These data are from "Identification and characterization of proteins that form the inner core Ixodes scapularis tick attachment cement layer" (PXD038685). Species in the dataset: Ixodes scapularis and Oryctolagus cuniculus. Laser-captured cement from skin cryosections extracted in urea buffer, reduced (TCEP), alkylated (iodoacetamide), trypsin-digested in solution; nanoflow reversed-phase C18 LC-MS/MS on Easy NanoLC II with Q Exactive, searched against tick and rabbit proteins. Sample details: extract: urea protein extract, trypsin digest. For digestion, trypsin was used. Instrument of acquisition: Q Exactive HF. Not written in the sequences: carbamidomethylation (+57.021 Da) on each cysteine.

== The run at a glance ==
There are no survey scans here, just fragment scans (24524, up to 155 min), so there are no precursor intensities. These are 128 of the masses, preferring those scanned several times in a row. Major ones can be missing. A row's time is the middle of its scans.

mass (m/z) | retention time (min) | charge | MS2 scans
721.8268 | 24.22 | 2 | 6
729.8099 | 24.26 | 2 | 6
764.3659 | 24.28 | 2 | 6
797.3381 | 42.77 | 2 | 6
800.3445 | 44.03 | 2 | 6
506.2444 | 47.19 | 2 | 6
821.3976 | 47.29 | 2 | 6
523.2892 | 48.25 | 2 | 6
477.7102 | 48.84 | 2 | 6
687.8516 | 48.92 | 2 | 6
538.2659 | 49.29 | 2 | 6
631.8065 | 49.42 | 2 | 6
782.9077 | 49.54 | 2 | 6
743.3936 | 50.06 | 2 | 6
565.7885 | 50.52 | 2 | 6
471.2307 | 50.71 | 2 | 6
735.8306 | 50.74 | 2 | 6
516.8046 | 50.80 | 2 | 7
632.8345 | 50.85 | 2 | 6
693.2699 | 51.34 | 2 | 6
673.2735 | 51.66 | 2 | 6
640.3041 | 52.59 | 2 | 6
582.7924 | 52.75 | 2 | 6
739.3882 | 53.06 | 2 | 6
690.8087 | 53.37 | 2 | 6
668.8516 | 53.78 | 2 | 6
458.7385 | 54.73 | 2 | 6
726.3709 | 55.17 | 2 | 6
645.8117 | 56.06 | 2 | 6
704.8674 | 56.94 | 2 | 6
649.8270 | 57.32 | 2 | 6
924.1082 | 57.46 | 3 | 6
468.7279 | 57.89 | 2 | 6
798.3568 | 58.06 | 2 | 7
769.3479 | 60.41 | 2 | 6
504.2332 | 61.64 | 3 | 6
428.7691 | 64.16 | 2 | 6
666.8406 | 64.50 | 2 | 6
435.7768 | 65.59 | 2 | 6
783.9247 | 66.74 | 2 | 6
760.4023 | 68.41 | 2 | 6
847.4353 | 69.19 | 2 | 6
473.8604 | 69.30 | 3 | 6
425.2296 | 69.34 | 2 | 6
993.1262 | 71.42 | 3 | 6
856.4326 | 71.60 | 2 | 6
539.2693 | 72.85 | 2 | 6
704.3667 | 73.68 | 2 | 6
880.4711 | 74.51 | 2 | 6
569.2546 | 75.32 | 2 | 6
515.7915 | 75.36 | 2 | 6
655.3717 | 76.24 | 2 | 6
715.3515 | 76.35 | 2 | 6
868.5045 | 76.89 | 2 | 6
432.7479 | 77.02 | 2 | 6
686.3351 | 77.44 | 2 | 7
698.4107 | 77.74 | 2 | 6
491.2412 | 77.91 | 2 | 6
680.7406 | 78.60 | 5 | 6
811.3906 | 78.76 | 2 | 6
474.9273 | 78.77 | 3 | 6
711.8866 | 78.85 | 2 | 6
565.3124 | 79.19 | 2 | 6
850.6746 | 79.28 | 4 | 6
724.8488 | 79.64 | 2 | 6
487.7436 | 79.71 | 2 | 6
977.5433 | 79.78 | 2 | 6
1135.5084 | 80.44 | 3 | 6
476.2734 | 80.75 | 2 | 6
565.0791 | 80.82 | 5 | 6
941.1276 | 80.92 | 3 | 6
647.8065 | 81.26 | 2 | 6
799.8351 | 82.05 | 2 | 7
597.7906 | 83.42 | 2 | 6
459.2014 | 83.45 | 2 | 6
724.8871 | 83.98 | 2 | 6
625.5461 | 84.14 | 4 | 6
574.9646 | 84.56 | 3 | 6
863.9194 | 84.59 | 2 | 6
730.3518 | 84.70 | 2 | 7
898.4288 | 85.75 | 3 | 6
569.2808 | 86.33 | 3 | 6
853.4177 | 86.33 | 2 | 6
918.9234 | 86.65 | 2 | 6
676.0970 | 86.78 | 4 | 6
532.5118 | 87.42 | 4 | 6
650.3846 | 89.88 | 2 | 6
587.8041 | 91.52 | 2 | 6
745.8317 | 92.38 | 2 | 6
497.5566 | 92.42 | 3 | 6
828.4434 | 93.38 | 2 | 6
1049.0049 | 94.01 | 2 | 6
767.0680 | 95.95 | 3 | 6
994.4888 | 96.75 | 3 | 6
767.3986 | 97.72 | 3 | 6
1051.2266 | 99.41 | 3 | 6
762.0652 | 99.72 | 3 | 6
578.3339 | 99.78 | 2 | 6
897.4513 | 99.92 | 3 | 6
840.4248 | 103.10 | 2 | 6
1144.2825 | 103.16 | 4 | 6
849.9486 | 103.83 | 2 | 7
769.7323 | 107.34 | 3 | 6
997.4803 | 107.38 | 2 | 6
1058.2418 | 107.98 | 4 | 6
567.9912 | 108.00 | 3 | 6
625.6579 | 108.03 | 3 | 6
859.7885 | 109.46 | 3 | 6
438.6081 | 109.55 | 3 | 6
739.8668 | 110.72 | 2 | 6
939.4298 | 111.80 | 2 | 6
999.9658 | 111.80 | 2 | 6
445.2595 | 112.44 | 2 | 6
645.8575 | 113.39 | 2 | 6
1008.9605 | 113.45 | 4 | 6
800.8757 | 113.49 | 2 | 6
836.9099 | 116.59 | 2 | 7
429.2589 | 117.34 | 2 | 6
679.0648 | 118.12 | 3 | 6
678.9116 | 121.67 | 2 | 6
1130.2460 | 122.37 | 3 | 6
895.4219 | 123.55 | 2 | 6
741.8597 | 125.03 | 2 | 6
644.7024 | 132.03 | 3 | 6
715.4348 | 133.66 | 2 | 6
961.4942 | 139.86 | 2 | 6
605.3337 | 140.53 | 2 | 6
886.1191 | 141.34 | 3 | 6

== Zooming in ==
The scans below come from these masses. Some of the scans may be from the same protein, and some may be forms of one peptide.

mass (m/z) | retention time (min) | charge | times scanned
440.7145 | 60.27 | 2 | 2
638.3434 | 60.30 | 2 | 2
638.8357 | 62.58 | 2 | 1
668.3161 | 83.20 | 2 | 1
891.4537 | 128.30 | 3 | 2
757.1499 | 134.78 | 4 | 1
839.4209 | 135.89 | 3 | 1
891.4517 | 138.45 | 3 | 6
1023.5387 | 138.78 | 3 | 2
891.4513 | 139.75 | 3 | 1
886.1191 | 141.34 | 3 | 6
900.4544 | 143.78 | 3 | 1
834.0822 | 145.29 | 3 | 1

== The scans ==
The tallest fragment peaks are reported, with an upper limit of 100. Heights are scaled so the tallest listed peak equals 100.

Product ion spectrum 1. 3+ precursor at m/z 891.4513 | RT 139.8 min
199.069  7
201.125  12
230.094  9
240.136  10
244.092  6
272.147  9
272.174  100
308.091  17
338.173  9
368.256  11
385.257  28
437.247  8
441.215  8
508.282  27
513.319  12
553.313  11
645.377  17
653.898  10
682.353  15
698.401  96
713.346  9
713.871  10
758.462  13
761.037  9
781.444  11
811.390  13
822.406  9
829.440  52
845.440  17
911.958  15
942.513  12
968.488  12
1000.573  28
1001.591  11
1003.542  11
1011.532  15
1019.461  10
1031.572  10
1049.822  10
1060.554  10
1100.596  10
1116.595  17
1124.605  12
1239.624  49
What it could be:
#1 RDPALEESILDWM[Oxidation]SAIMGQQLPR	good
#2 RDPALEESILDWMSAIM[Oxidation]GQQLPR	speculative
Same sequence; the site is what is uncertain.
Fragments explained for the first candidate:
272.174: y2
698.401: y6
829.440: y7
1239.624: b11
385.257: y3
682.353: b6
1011.532: b9
811.390: b7
201.125: internal SI
1124.605: b10
513.319: y4
942.513: y8
553.313: b5
1100.596: y10
822.406: y14-H2O^2
713.346: b12^2

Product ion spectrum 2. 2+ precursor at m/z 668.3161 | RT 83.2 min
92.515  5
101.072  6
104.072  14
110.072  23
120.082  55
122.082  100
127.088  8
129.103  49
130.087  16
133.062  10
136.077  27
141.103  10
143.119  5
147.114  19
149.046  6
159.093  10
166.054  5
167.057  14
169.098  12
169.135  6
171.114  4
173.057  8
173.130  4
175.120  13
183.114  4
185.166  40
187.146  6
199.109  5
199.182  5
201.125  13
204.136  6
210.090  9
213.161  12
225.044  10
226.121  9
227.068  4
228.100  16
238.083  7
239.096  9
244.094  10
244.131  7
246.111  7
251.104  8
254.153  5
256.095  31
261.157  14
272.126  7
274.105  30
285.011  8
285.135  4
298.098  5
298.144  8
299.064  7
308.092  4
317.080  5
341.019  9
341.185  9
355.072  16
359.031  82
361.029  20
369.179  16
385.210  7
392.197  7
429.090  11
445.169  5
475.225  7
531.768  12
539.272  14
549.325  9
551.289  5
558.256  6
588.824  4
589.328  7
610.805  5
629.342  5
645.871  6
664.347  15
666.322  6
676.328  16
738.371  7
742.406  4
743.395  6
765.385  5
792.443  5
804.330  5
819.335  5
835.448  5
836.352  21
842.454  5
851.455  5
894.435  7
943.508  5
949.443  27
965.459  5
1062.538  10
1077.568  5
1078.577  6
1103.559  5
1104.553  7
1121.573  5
What it could be:
#1 DGTILCHFMNK	firm
Peaks accounted for:
120.082: immonium F
129.103: y1-H2O
256.095: b3-H2O
274.105: b3
949.443: y7
110.072: immonium H
836.352: y6
147.114: y1
676.328: y5
130.087: y1-NH3
369.179: b4-H2O
539.272: y4
261.157: y2
531.768: y8^2
1062.538: y8
173.057: b2
392.197: y3
246.111: a3
244.131: y2-NH3
475.225: y7^2
558.256: internal LCHF
445.169: internal CHF
819.335: y6-NH3
610.805: y10^2

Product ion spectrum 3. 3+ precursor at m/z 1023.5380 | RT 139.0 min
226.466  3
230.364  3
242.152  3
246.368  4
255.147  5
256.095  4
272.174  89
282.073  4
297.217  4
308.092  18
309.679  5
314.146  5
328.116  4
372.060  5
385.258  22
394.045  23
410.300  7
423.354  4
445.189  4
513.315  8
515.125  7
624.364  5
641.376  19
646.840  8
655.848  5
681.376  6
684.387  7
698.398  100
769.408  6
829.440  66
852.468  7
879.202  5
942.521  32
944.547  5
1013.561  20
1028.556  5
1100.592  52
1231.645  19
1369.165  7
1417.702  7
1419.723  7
Relative to scan 1, this peptide measures about 396.26 Da heavier. The peaks in common include scan 1's y2, y3, y4, y6, y7, y8 and y10.
What it could be:
#1 IAGK[Carbamyl]RDPALEESILDWMSAIMGQQLPR	fair
#2 [Carbamyl]-IAGKRDPALEESILDWMSAIMGQQLPR	speculative
Same sequence; the site is what is uncertain.
Fragments explained for the first candidate:
698.398: y6
272.174: y2
829.440: y7
1100.592: y10
942.521: y8
385.258: y3
1013.561: y9
641.376: y5
1231.645: y11
513.315: y4
646.840: b12-H2O^2
852.468: b8
1417.702: y12
684.387: b6
681.376: y6-NH3
655.848: b12^2
255.147: y2-NH3
314.146: internal GQQ
445.189: internal MGQQ
242.152: b3

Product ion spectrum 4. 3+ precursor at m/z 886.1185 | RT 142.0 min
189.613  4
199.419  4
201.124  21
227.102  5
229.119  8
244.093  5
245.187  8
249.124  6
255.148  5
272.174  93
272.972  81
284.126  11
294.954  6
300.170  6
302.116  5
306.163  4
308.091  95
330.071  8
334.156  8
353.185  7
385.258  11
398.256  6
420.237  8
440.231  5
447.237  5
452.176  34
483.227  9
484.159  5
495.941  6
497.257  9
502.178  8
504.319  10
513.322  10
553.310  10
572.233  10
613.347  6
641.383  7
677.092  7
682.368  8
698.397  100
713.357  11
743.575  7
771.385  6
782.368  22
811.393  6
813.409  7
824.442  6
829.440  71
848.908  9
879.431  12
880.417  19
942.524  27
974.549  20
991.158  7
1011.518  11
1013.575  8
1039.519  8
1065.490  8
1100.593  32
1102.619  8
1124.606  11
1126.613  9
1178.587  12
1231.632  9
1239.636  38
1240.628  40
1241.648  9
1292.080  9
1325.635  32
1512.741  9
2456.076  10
Against scan 1, the neutral mass is about 16.00 Da lighter. Shared peaks include that scan's b12^2, y2, y3, y4, y6, y7, y8 and y10.
What it could be:
#1 RDPALEESILDWMSAIMGQQLPR	firm
Peaks accounted for:
698.397: y6
272.174: y2
829.440: y7
1239.636: b11
1100.593: y10
942.524: y8
201.124: internal SI
880.417: b8-H2O
1011.518: b9
1124.606: b10
385.258: y3
713.357: b12^2
284.126: internal DPA
553.310: b5
513.322: y4
497.257: b9-H2O^2
1231.632: y11
848.908: b15-H2O^2
229.119: internal LD
1013.575: y9
682.368: b6
641.383: y5
811.393: b7
440.231: b4
255.148: y2-NH3
302.116: internal DW

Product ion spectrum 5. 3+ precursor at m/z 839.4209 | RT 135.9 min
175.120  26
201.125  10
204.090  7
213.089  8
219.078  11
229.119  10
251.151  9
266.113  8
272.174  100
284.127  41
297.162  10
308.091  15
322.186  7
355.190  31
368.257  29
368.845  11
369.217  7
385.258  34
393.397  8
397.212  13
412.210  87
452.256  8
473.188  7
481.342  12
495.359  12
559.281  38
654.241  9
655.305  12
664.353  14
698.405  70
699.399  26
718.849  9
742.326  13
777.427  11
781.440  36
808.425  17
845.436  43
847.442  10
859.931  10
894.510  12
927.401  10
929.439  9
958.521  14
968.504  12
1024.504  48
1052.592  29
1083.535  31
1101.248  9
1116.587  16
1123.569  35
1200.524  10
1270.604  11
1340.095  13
Compared with scan 1, this peptide measures about 156.09 Da lighter. Shared peaks include that scan's y2, y3 and y6. Moved by the same mass: that scan's b5 to 397.212 (b4 here), b7 to 655.305 (b6 here), b10 to 968.504 (b9 here), b11 to 1083.535 (b10 here).
What it could be:
#1 DPALEESILDWMSAIM[Oxidation]GQQLPR	good
Peaks accounted for:
272.174: y2
698.405: y6
845.436: y7
284.127: b3
781.440: y7-CH4SO
385.258: y3
1083.535: b10
1052.592: y10-CH4SO
175.120: y1
1116.587: y10
958.521: y8
397.212: b4
742.326: b7
968.504: b9
655.305: b6
229.119: internal LD
201.125: internal SI
266.113: b3-H2O
213.089: b2
369.217: a4

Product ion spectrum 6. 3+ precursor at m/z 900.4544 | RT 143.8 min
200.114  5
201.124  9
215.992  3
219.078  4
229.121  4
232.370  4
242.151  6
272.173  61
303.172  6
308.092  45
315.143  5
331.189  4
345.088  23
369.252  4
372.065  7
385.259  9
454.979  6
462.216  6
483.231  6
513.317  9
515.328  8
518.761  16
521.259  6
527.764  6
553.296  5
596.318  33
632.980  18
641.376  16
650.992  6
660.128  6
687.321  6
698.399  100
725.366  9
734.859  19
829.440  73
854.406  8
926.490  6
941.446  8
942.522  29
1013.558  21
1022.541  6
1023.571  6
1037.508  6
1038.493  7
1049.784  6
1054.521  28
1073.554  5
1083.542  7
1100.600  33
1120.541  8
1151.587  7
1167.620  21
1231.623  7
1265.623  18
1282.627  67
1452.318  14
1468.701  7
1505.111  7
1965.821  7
Relative to scan 4, this peptide measures about 43.01 Da heavier. Recurring here: that scan's y4, y5, y6, y7, y8, y9, y10 and y11. Shifted by that mass: that scan's b4 to 483.231, b5 to 596.318, b6 to 725.366, b7 to 854.406, b9 to 1054.521.
What it could be:
#1 [Carbamyl]-RDPALEESILDWMSAIMGQQLPR	fair
Peaks accounted for:
698.399: y6
829.440: y7
1282.627: b11
272.173: y2
1100.600: y10
596.318: b5
942.522: y8
1054.521: b9
1013.558: y9
1167.620: b10
734.859: b12^2
1265.623: b11-NH3
641.376: y5
518.761: b9-H2O^2
201.124: internal SI
385.259: y3
513.317: y4
725.366: b6
941.446: b8
854.406: b7
1468.701: b12
1231.623: y11
1037.508: b9-NH3
462.216: b8-H2O^2
527.764: b9^2
242.151: internal QL
483.231: b4
200.114: b1
315.143: b2
229.121: internal LD

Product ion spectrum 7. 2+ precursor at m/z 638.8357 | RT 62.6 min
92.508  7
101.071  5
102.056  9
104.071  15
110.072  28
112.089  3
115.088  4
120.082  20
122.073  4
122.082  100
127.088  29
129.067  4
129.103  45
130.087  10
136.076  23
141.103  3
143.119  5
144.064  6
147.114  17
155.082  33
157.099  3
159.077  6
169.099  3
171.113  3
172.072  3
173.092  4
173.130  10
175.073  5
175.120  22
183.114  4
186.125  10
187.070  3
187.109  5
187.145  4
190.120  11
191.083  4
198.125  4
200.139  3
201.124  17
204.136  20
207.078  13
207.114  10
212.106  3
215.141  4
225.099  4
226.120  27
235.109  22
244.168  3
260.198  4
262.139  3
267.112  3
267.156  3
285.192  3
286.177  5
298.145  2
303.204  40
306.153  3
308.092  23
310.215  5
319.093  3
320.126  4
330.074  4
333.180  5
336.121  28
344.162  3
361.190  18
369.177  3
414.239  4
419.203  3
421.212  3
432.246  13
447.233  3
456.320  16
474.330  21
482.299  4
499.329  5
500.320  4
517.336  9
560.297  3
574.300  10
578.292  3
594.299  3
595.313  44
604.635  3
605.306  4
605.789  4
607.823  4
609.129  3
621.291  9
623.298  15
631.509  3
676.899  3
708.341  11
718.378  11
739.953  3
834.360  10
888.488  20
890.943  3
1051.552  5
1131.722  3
What it could be:
#1 GPAYGLSAQVAN[Deamidated]K	firm
Peaks accounted for:
129.103: y1-H2O
155.082: b2
127.088: a2
226.120: b3
136.076: immonium Y
888.488: y9
147.114: y1
432.246: y4
718.378: y7
130.087: y1-NH3
333.180: y3
101.071: immonium Q
1051.552: y10
414.239: y4-H2O
198.125: a3
262.139: y2
421.212: internal YGLS

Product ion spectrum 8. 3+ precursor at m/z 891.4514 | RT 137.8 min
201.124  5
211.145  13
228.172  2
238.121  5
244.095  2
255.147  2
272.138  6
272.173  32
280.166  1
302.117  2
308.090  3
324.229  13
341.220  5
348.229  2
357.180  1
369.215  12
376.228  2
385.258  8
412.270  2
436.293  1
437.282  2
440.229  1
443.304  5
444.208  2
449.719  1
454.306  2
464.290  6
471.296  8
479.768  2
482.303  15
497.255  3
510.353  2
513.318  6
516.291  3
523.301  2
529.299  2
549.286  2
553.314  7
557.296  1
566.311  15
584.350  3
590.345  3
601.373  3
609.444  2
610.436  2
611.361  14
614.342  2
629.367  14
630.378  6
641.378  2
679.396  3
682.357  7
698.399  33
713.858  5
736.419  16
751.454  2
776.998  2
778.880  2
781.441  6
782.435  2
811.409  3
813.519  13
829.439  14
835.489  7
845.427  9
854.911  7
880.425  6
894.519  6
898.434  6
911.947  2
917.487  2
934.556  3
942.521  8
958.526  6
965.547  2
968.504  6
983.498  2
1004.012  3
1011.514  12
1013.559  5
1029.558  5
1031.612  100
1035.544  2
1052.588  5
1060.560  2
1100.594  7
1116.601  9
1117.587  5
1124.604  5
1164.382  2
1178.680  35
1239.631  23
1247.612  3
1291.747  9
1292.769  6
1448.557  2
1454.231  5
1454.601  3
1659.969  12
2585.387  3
Same precursor as scan 1, but 2 min earlier. A modification may sit on another residue here, which would move the fragments between the two sites. Recurring here: scan 1's b6, b9, b10, b11, y2, y3, y4 and y6.
What it could be:
#1 RDPALEESILDWMSAIM[Oxidation]GQQLPR	tentative
#2 RDPALEESILDWM[Oxidation]SAIMGQQLPR	tentative
Same sequence; the site is what is uncertain.
Fragments explained for the first candidate:
698.399: y6
272.173: y2
1239.631: b11
1011.514: b9
1116.601: y10
845.427: y7
385.258: y3
553.314: b5
682.357: b6
272.138: b2
880.425: b8-H2O
898.434: b8
894.519: y8-CH4SO
781.441: y7-CH4SO
958.526: y8
513.318: y4
1124.604: b10
1052.588: y10-CH4SO
1029.558: y9
811.409: b7
497.255: b9-H2O^2
778.880: b13^2
641.378: y5
255.147: y2-NH3
479.768: y8^2
449.719: b8^2
440.229: b4

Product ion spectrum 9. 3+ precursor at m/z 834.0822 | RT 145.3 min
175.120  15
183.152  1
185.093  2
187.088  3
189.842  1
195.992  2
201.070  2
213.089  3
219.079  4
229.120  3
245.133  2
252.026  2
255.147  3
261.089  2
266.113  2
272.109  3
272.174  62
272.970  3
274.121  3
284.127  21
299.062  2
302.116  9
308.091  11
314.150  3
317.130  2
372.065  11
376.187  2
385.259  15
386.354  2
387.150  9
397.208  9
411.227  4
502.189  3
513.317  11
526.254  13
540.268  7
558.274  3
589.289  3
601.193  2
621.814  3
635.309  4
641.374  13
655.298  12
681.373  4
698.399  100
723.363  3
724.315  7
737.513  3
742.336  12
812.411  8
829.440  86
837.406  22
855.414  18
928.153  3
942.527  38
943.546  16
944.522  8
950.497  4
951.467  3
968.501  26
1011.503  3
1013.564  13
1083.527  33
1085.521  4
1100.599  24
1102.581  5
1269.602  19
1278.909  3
Relative to scan 5, this peptide measures about 16.02 Da lighter. Shared peaks include scan 5's b6, b7, b9, b10, y1, y2, y3 and y6. Moved by the same mass: that scan's y8 to 942.527.
What it could be:
#1 DPALEESILDWMSAIMGQQLPR	firm
Peaks accounted for:
698.399: y6
829.440: y7
272.174: y2
942.527: y8
1083.527: b10
968.501: b9
1100.599: y10
837.406: b8-H2O
284.127: b3
1269.602: b11
855.414: b8
385.259: y3
175.120: y1
641.374: y5
526.254: b5
1013.564: y9
742.336: b7
655.298: b6
513.317: y4
397.208: b4
302.116: internal DW
812.411: y7-NH3
724.315: b7-H2O
540.268: internal PALEE
681.373: y6-NH3
950.497: b9-H2O
411.227: internal PALE
255.147: y2-NH3
229.120: internal LD
314.150: internal GQQ
274.121: internal DW-CO
213.089: b2
317.130: internal MGQ
266.113: b3-H2O
245.133: internal IM
185.093: a2

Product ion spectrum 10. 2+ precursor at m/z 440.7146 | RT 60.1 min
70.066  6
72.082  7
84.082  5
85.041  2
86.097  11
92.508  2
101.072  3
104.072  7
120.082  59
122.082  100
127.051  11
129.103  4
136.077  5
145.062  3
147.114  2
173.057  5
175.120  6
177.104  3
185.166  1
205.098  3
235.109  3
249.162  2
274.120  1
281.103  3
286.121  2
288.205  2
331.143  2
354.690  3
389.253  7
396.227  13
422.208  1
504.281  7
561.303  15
What it could be:
#1 GDFGDTLR	firm
Peaks accounted for:
120.082: immonium F
561.303: y5
86.097: immonium L/I
389.253: y3
504.281: y4
175.120: y1
173.057: b2
145.062: a2
354.690: y6^2
288.205: y2

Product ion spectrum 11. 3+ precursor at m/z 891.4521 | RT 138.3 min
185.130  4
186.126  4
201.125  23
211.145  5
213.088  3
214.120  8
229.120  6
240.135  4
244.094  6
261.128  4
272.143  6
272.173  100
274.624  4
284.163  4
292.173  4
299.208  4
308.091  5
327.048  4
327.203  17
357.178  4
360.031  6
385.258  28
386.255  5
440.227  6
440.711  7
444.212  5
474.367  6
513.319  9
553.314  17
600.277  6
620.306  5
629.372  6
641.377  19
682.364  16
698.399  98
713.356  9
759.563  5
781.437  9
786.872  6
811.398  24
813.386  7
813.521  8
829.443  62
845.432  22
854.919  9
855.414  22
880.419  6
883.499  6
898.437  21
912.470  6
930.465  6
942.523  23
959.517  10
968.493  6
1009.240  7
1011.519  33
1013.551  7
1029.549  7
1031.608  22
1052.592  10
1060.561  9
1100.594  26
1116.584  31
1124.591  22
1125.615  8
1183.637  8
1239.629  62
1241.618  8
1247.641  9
Same precursor as scan 1. Recurring here: scan 1's b12^2, y2, y3, y4, y6, y7, y8 and y10.
What it could be:
#1 RDPALEESILDWM[Oxidation]SAIMGQQLPR	firm
Peaks accounted for:
272.173: y2
698.399: y6
1239.629: b11
829.443: y7
1011.519: b9
385.258: y3
1100.594: y10
811.398: b7
942.523: y8
201.125: internal SI
1124.591: b10
898.437: b8
641.377: y5
553.314: b5
682.364: b6
713.356: b12^2
1247.641: y11
513.319: y4
1183.637: y11-CH4SO
1013.551: y9
440.711: b8-H2O^2
440.227: b4
229.120: internal LD
880.419: b8-H2O
786.872: b13^2
620.306: b11^2
211.145: internal LP
185.130: internal AL
213.088: internal DP

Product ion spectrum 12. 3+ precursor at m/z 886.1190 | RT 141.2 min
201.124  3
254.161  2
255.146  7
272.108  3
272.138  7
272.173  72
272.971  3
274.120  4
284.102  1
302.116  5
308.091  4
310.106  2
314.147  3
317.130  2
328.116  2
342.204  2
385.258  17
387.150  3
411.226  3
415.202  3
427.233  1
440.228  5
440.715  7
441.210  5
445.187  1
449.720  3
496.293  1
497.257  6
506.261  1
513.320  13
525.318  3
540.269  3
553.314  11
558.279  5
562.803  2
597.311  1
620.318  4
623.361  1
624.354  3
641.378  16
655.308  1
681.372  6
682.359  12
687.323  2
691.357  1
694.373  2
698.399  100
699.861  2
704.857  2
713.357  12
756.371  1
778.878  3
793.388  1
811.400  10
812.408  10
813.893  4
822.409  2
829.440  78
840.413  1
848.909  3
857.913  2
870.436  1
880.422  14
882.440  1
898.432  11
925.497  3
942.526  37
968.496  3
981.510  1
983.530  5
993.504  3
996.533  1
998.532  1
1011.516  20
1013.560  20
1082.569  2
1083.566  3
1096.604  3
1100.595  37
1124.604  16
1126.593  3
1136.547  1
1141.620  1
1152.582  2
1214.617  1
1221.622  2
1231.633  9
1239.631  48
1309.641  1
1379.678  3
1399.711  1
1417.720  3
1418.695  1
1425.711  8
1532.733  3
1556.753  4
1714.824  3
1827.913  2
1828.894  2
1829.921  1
Same precursor as scan 4. Shared peaks include scan 4's y4, y5, y6, y7, y8, y9, y10 and y11.
What it could be:
#1 RDPALEESILDWMSAIMGQQLPR	firm
Peaks accounted for:
698.399: y6
829.440: y7
272.173: y2
1239.631: b11
1100.595: y10
942.526: y8
1011.516: b9
1013.560: y9
385.258: y3
641.378: y5
1124.604: b10
880.422: b8-H2O
513.320: y4
713.357: b12^2
682.359: b6
898.432: b8
553.314: b5
812.408: y7-NH3
811.400: b7
1231.633: y11
1425.711: b12
272.138: b2
440.715: b8-H2O^2
255.146: y2-NH3
681.372: y6-NH3
497.257: b9-H2O^2
302.116: internal DW
440.228: b4
441.210: b8-NH3^2
274.120: internal DW-CO
1556.753: b13
620.318: b11^2
1714.824: b15
925.497: y8-NH3
848.909: b15-H2O^2
624.354: y5-NH3
314.147: internal GQQ
1083.566: y10-NH3
201.124: internal SI
540.269: internal PALEE
525.318: a5
411.226: internal PALE
1532.733: y13
778.878: b13^2
1096.604: a10
1417.720: y12
993.504: b9-H2O
415.202: internal LDW
449.720: b8^2
254.161: y2-H2O
1221.622: b11-H2O
342.204: internal ILD
857.913: b15^2
317.130: internal MGQ
1827.913: b16
562.803: b10^2
506.261: b9^2
427.233: internal GQQL
870.436: a8
1136.547: b20^2
1214.617: y11-NH3
445.187: internal MGQQ
996.533: y9-NH3
1399.711: y12-H2O
496.293: y4-NH3
793.388: b7-H2O

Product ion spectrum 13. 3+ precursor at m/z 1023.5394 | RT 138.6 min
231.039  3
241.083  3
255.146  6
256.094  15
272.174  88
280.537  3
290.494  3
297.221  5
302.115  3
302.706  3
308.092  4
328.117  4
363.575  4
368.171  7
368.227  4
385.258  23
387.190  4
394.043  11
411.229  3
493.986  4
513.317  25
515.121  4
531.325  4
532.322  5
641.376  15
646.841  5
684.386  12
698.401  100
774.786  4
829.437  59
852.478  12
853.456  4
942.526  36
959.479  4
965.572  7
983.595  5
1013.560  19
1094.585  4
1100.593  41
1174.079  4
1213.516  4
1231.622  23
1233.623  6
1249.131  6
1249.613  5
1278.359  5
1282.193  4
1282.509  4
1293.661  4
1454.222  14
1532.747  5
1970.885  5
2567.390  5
Relative to scan 12, the neutral mass is about 412.26 Da heavier. Recurring here: scan 12's y5, y6, y7, y8, y9, y10, y11 and y13. Moved by the same mass: that scan's b2 to 684.386 (b6 here), b4 to 852.478 (b8 here), b5 to 965.572 (b9 here).
What it could be:
#1 IAGK[Carbamyl]RDPALEESILDWMSAIMGQQLPR	fair
#2 [Carbamyl]-IAGKRDPALEESILDWMSAIMGQQLPR	speculative
Same sequence; the site is what is uncertain.
Fragments explained for the first candidate:
698.401: y6
272.174: y2
829.437: y7
1100.593: y10
942.526: y8
513.317: y4
385.258: y3
1231.622: y11
1013.560: y9
641.376: y5
684.386: b6
852.478: b8
965.572: b9
255.146: y2-NH3
1532.747: y13
646.841: b12-H2O^2
1293.661: b12-NH3
1094.585: b10
368.227: y3-NH3
302.115: internal DW
411.229: internal PALE

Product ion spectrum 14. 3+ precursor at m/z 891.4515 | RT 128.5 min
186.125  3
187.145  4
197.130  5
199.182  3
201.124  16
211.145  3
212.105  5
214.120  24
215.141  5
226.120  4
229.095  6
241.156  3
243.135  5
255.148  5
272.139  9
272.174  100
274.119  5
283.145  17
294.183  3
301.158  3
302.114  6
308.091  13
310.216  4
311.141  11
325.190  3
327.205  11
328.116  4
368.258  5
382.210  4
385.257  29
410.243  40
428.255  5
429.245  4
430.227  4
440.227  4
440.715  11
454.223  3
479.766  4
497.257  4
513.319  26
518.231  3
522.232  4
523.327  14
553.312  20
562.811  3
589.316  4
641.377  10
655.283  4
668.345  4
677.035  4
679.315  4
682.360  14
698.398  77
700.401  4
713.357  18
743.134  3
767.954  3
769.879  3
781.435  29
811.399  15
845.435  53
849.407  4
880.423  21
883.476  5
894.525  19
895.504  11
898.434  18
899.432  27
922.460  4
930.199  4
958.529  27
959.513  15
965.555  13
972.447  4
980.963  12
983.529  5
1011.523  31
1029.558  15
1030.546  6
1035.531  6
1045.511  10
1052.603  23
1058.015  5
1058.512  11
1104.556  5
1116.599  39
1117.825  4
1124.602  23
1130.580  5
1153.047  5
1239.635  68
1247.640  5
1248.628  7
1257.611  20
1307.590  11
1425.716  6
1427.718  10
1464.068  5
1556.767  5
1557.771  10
Same precursor as scan 1, but 11 min earlier. A modification may sit on another residue here, which would move the fragments between the two sites. The peaks in common include scan 1's b9, b10, b11, b12^2, y2, y3, y4 and y6.
What it could be:
#1 RDPALEESILDWMSAIM[Oxidation]GQQLPR	firm
Peaks accounted for:
272.174: y2
698.398: y6
1239.635: b11
845.435: y7
1116.599: y10
1011.523: b9
385.257: y3
781.435: y7-CH4SO
958.529: y8
513.319: y4
1124.602: b10
880.423: b8-H2O
553.312: b5
894.525: y8-CH4SO
898.434: b8
713.357: b12^2
201.124: internal SI
811.399: b7
1029.558: y9
682.360: b6
965.555: y9-CH4SO
440.715: b8-H2O^2
641.377: y5
272.139: b2
1425.716: b12
302.114: internal DW
1247.640: y11
212.105: b4-NH3^2
983.529: a9
1556.767: b13
255.148: y2-NH3
274.119: internal DW-CO
243.135: internal LE
215.141: internal LE-CO
440.227: b4
479.766: y8^2
497.257: b9-H2O^2
849.407: b15-NH3^2
922.460: y16-H2O^2
562.811: b10^2
769.879: b13-H2O^2
211.145: internal LP

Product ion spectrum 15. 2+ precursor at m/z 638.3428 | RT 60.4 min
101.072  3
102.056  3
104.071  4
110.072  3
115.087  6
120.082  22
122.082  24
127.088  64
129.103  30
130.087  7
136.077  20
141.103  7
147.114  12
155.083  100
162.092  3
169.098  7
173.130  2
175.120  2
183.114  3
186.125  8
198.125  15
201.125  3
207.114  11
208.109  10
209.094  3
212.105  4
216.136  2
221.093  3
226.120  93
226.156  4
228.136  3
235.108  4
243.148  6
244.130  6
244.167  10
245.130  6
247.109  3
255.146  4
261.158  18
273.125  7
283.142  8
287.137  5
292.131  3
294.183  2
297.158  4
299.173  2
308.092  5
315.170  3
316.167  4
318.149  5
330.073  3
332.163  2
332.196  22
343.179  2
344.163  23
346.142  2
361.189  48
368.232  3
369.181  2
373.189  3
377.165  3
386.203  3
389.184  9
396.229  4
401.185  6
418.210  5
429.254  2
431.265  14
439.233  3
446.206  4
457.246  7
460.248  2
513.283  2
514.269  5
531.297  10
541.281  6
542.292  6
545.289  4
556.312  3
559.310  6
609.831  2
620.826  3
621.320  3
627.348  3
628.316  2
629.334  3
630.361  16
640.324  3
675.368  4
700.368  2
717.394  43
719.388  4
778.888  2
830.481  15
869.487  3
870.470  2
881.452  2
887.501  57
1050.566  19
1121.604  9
Relative to scan 7, this peptide measures about 0.99 Da lighter. Recurring here: that scan's b2, b3 and y1. Moved by the same mass: scan 7's y2 to 261.158, y3 to 332.196, y4 to 431.265, y7 to 717.394, y9 to 887.501.
What it could be:
#1 GPAYGLSAQVANK	firm
Peaks accounted for:
155.083: b2
226.120: b3
127.088: a2
887.501: y9
361.189: a4
717.394: y7
129.103: y1-H2O
332.196: y3
136.077: immonium Y
1050.566: y10
261.158: y2
630.361: y6
830.481: y8
198.125: a3
431.265: y4
147.114: y1
207.114: internal AY-CO
208.109: b3-H2O
389.184: b4
1121.604: y11
169.098: internal PA
130.087: y1-NH3
141.103: internal PA-CO
541.281: b6-H2O
542.292: y5-NH3
244.130: y2-NH3
243.148: y2-H2O
287.137: internal SAQ
418.210: a5
446.206: b5
235.108: internal AY
292.131: internal AYG
386.203: internal SAQV
183.114: internal LS-H2O
315.170: y3-NH3
201.125: internal LS
101.072: immonium Q
221.093: internal YG
228.136: internal QV
869.487: y9-H2O
629.334: parent-H2O^2
870.470: y9-NH3
173.130: internal LS-CO
609.831: y12^2
332.163: internal PAY
299.173: internal AQV
628.316: b7-H2O
700.368: y7-NH3

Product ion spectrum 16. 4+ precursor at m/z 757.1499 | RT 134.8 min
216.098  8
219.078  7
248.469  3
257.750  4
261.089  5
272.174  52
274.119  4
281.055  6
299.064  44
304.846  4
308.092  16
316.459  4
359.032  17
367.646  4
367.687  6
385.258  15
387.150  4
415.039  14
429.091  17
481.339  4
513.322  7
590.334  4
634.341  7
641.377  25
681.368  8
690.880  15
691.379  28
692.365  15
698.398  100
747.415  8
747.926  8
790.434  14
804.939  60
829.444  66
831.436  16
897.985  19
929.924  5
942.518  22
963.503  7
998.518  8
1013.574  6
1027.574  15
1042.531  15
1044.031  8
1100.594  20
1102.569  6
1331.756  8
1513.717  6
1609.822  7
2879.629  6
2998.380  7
Relative to scan 12, this peptide measures about 369.24 Da heavier. Recurring here: that scan's y2, y3, y4, y6, y7, y8, y9 and y10. Shifted by that mass, divided by the ion's charge: scan 12's b2 to 641.377 (b6 here), b8^2 to 634.341 (b12^2 here), b9^2 to 690.880 (b13^2 here), b10^2 to 747.415 (b14^2 here), b11^2 to 804.939 (b15^2 here).
What it could be:
#1 IAGKRDPALEESILDWMSAIMGQQLPR	firm
Peaks accounted for:
698.398: y6
829.444: y7
804.939: b15^2
272.174: y2
641.377: b6
942.518: y8
1100.594: y10
897.985: b16^2
690.880: b13^2
1042.531: b19^2
385.258: y3
747.415: b14^2
681.368: y6-NH3
998.518: b18-NH3^2
513.322: y4
634.341: b12^2
963.503: b17^2
1013.574: y9

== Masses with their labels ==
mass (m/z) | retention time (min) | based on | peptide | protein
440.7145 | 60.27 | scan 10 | GDFGDTLR | Putative muscle-specific protein 20-like isoform x2 (A0A4D5RXE5)
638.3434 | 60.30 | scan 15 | GPAYGLSAQVANK | Putative muscle-specific protein 20-like isoform x2 (A0A4D5RXE5)
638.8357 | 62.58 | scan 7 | GPAYGLSAQVAN[Deamidated]K | Putative muscle-specific protein 20-like isoform x2 (A0A4D5RXE5)
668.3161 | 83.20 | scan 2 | DGTILCHFMNK | Putative muscle-specific protein 20-like isoform x2 (A0A4D5RXE5)
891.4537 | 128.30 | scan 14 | RDPALEESILDWMSAIM[Oxidation]GQQLPR | Putative muscle-specific protein 20-like isoform x2 (A0A4D5RXE5)
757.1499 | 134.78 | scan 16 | IAGKRDPALEESILDWMSAIMGQQLPR | Putative muscle-specific protein 20-like isoform x2 (A0A4D5RXE5)
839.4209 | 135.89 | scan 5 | DPALEESILDWMSAIM[Oxidation]GQQLPR | Putative muscle-specific protein 20-like isoform x2 (A0A4D5RXE5)
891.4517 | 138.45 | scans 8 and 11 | RDPALEESILDWM[Oxidation]SAIMGQQLPR | Putative muscle-specific protein 20-like isoform x2 (A0A4D5RXE5)
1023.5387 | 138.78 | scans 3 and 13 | IAGK[Carbamyl]RDPALEESILDWMSAIMGQQLPR (site uncertain) | Putative muscle-specific protein 20-like isoform x2 (A0A4D5RXE5)
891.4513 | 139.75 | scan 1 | RDPALEESILDWM[Oxidation]SAIMGQQLPR (site uncertain) | Putative muscle-specific protein 20-like isoform x2 (A0A4D5RXE5)
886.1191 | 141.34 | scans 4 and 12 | RDPALEESILDWMSAIMGQQLPR | Putative muscle-specific protein 20-like isoform x2 (A0A4D5RXE5)
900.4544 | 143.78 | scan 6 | [Carbamyl]-RDPALEESILDWMSAIMGQQLPR (uncertain) | Putative muscle-specific protein 20-like isoform x2 (A0A4D5RXE5), if the peptide is right
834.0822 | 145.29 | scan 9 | DPALEESILDWMSAIMGQQLPR | Putative muscle-specific protein 20-like isoform x2 (A0A4D5RXE5)

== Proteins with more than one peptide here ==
- Scans 1, 2, 3, 4, 5, 7, 8, 9, 10, 11, 12, 13, 14, 15 and 16: 6 peptides of Putative muscle-specific protein 20-like isoform x2 (A0A4D5RXE5). These scans cover residues 29-87 of its 288 residues. Scan 6 may belong here too.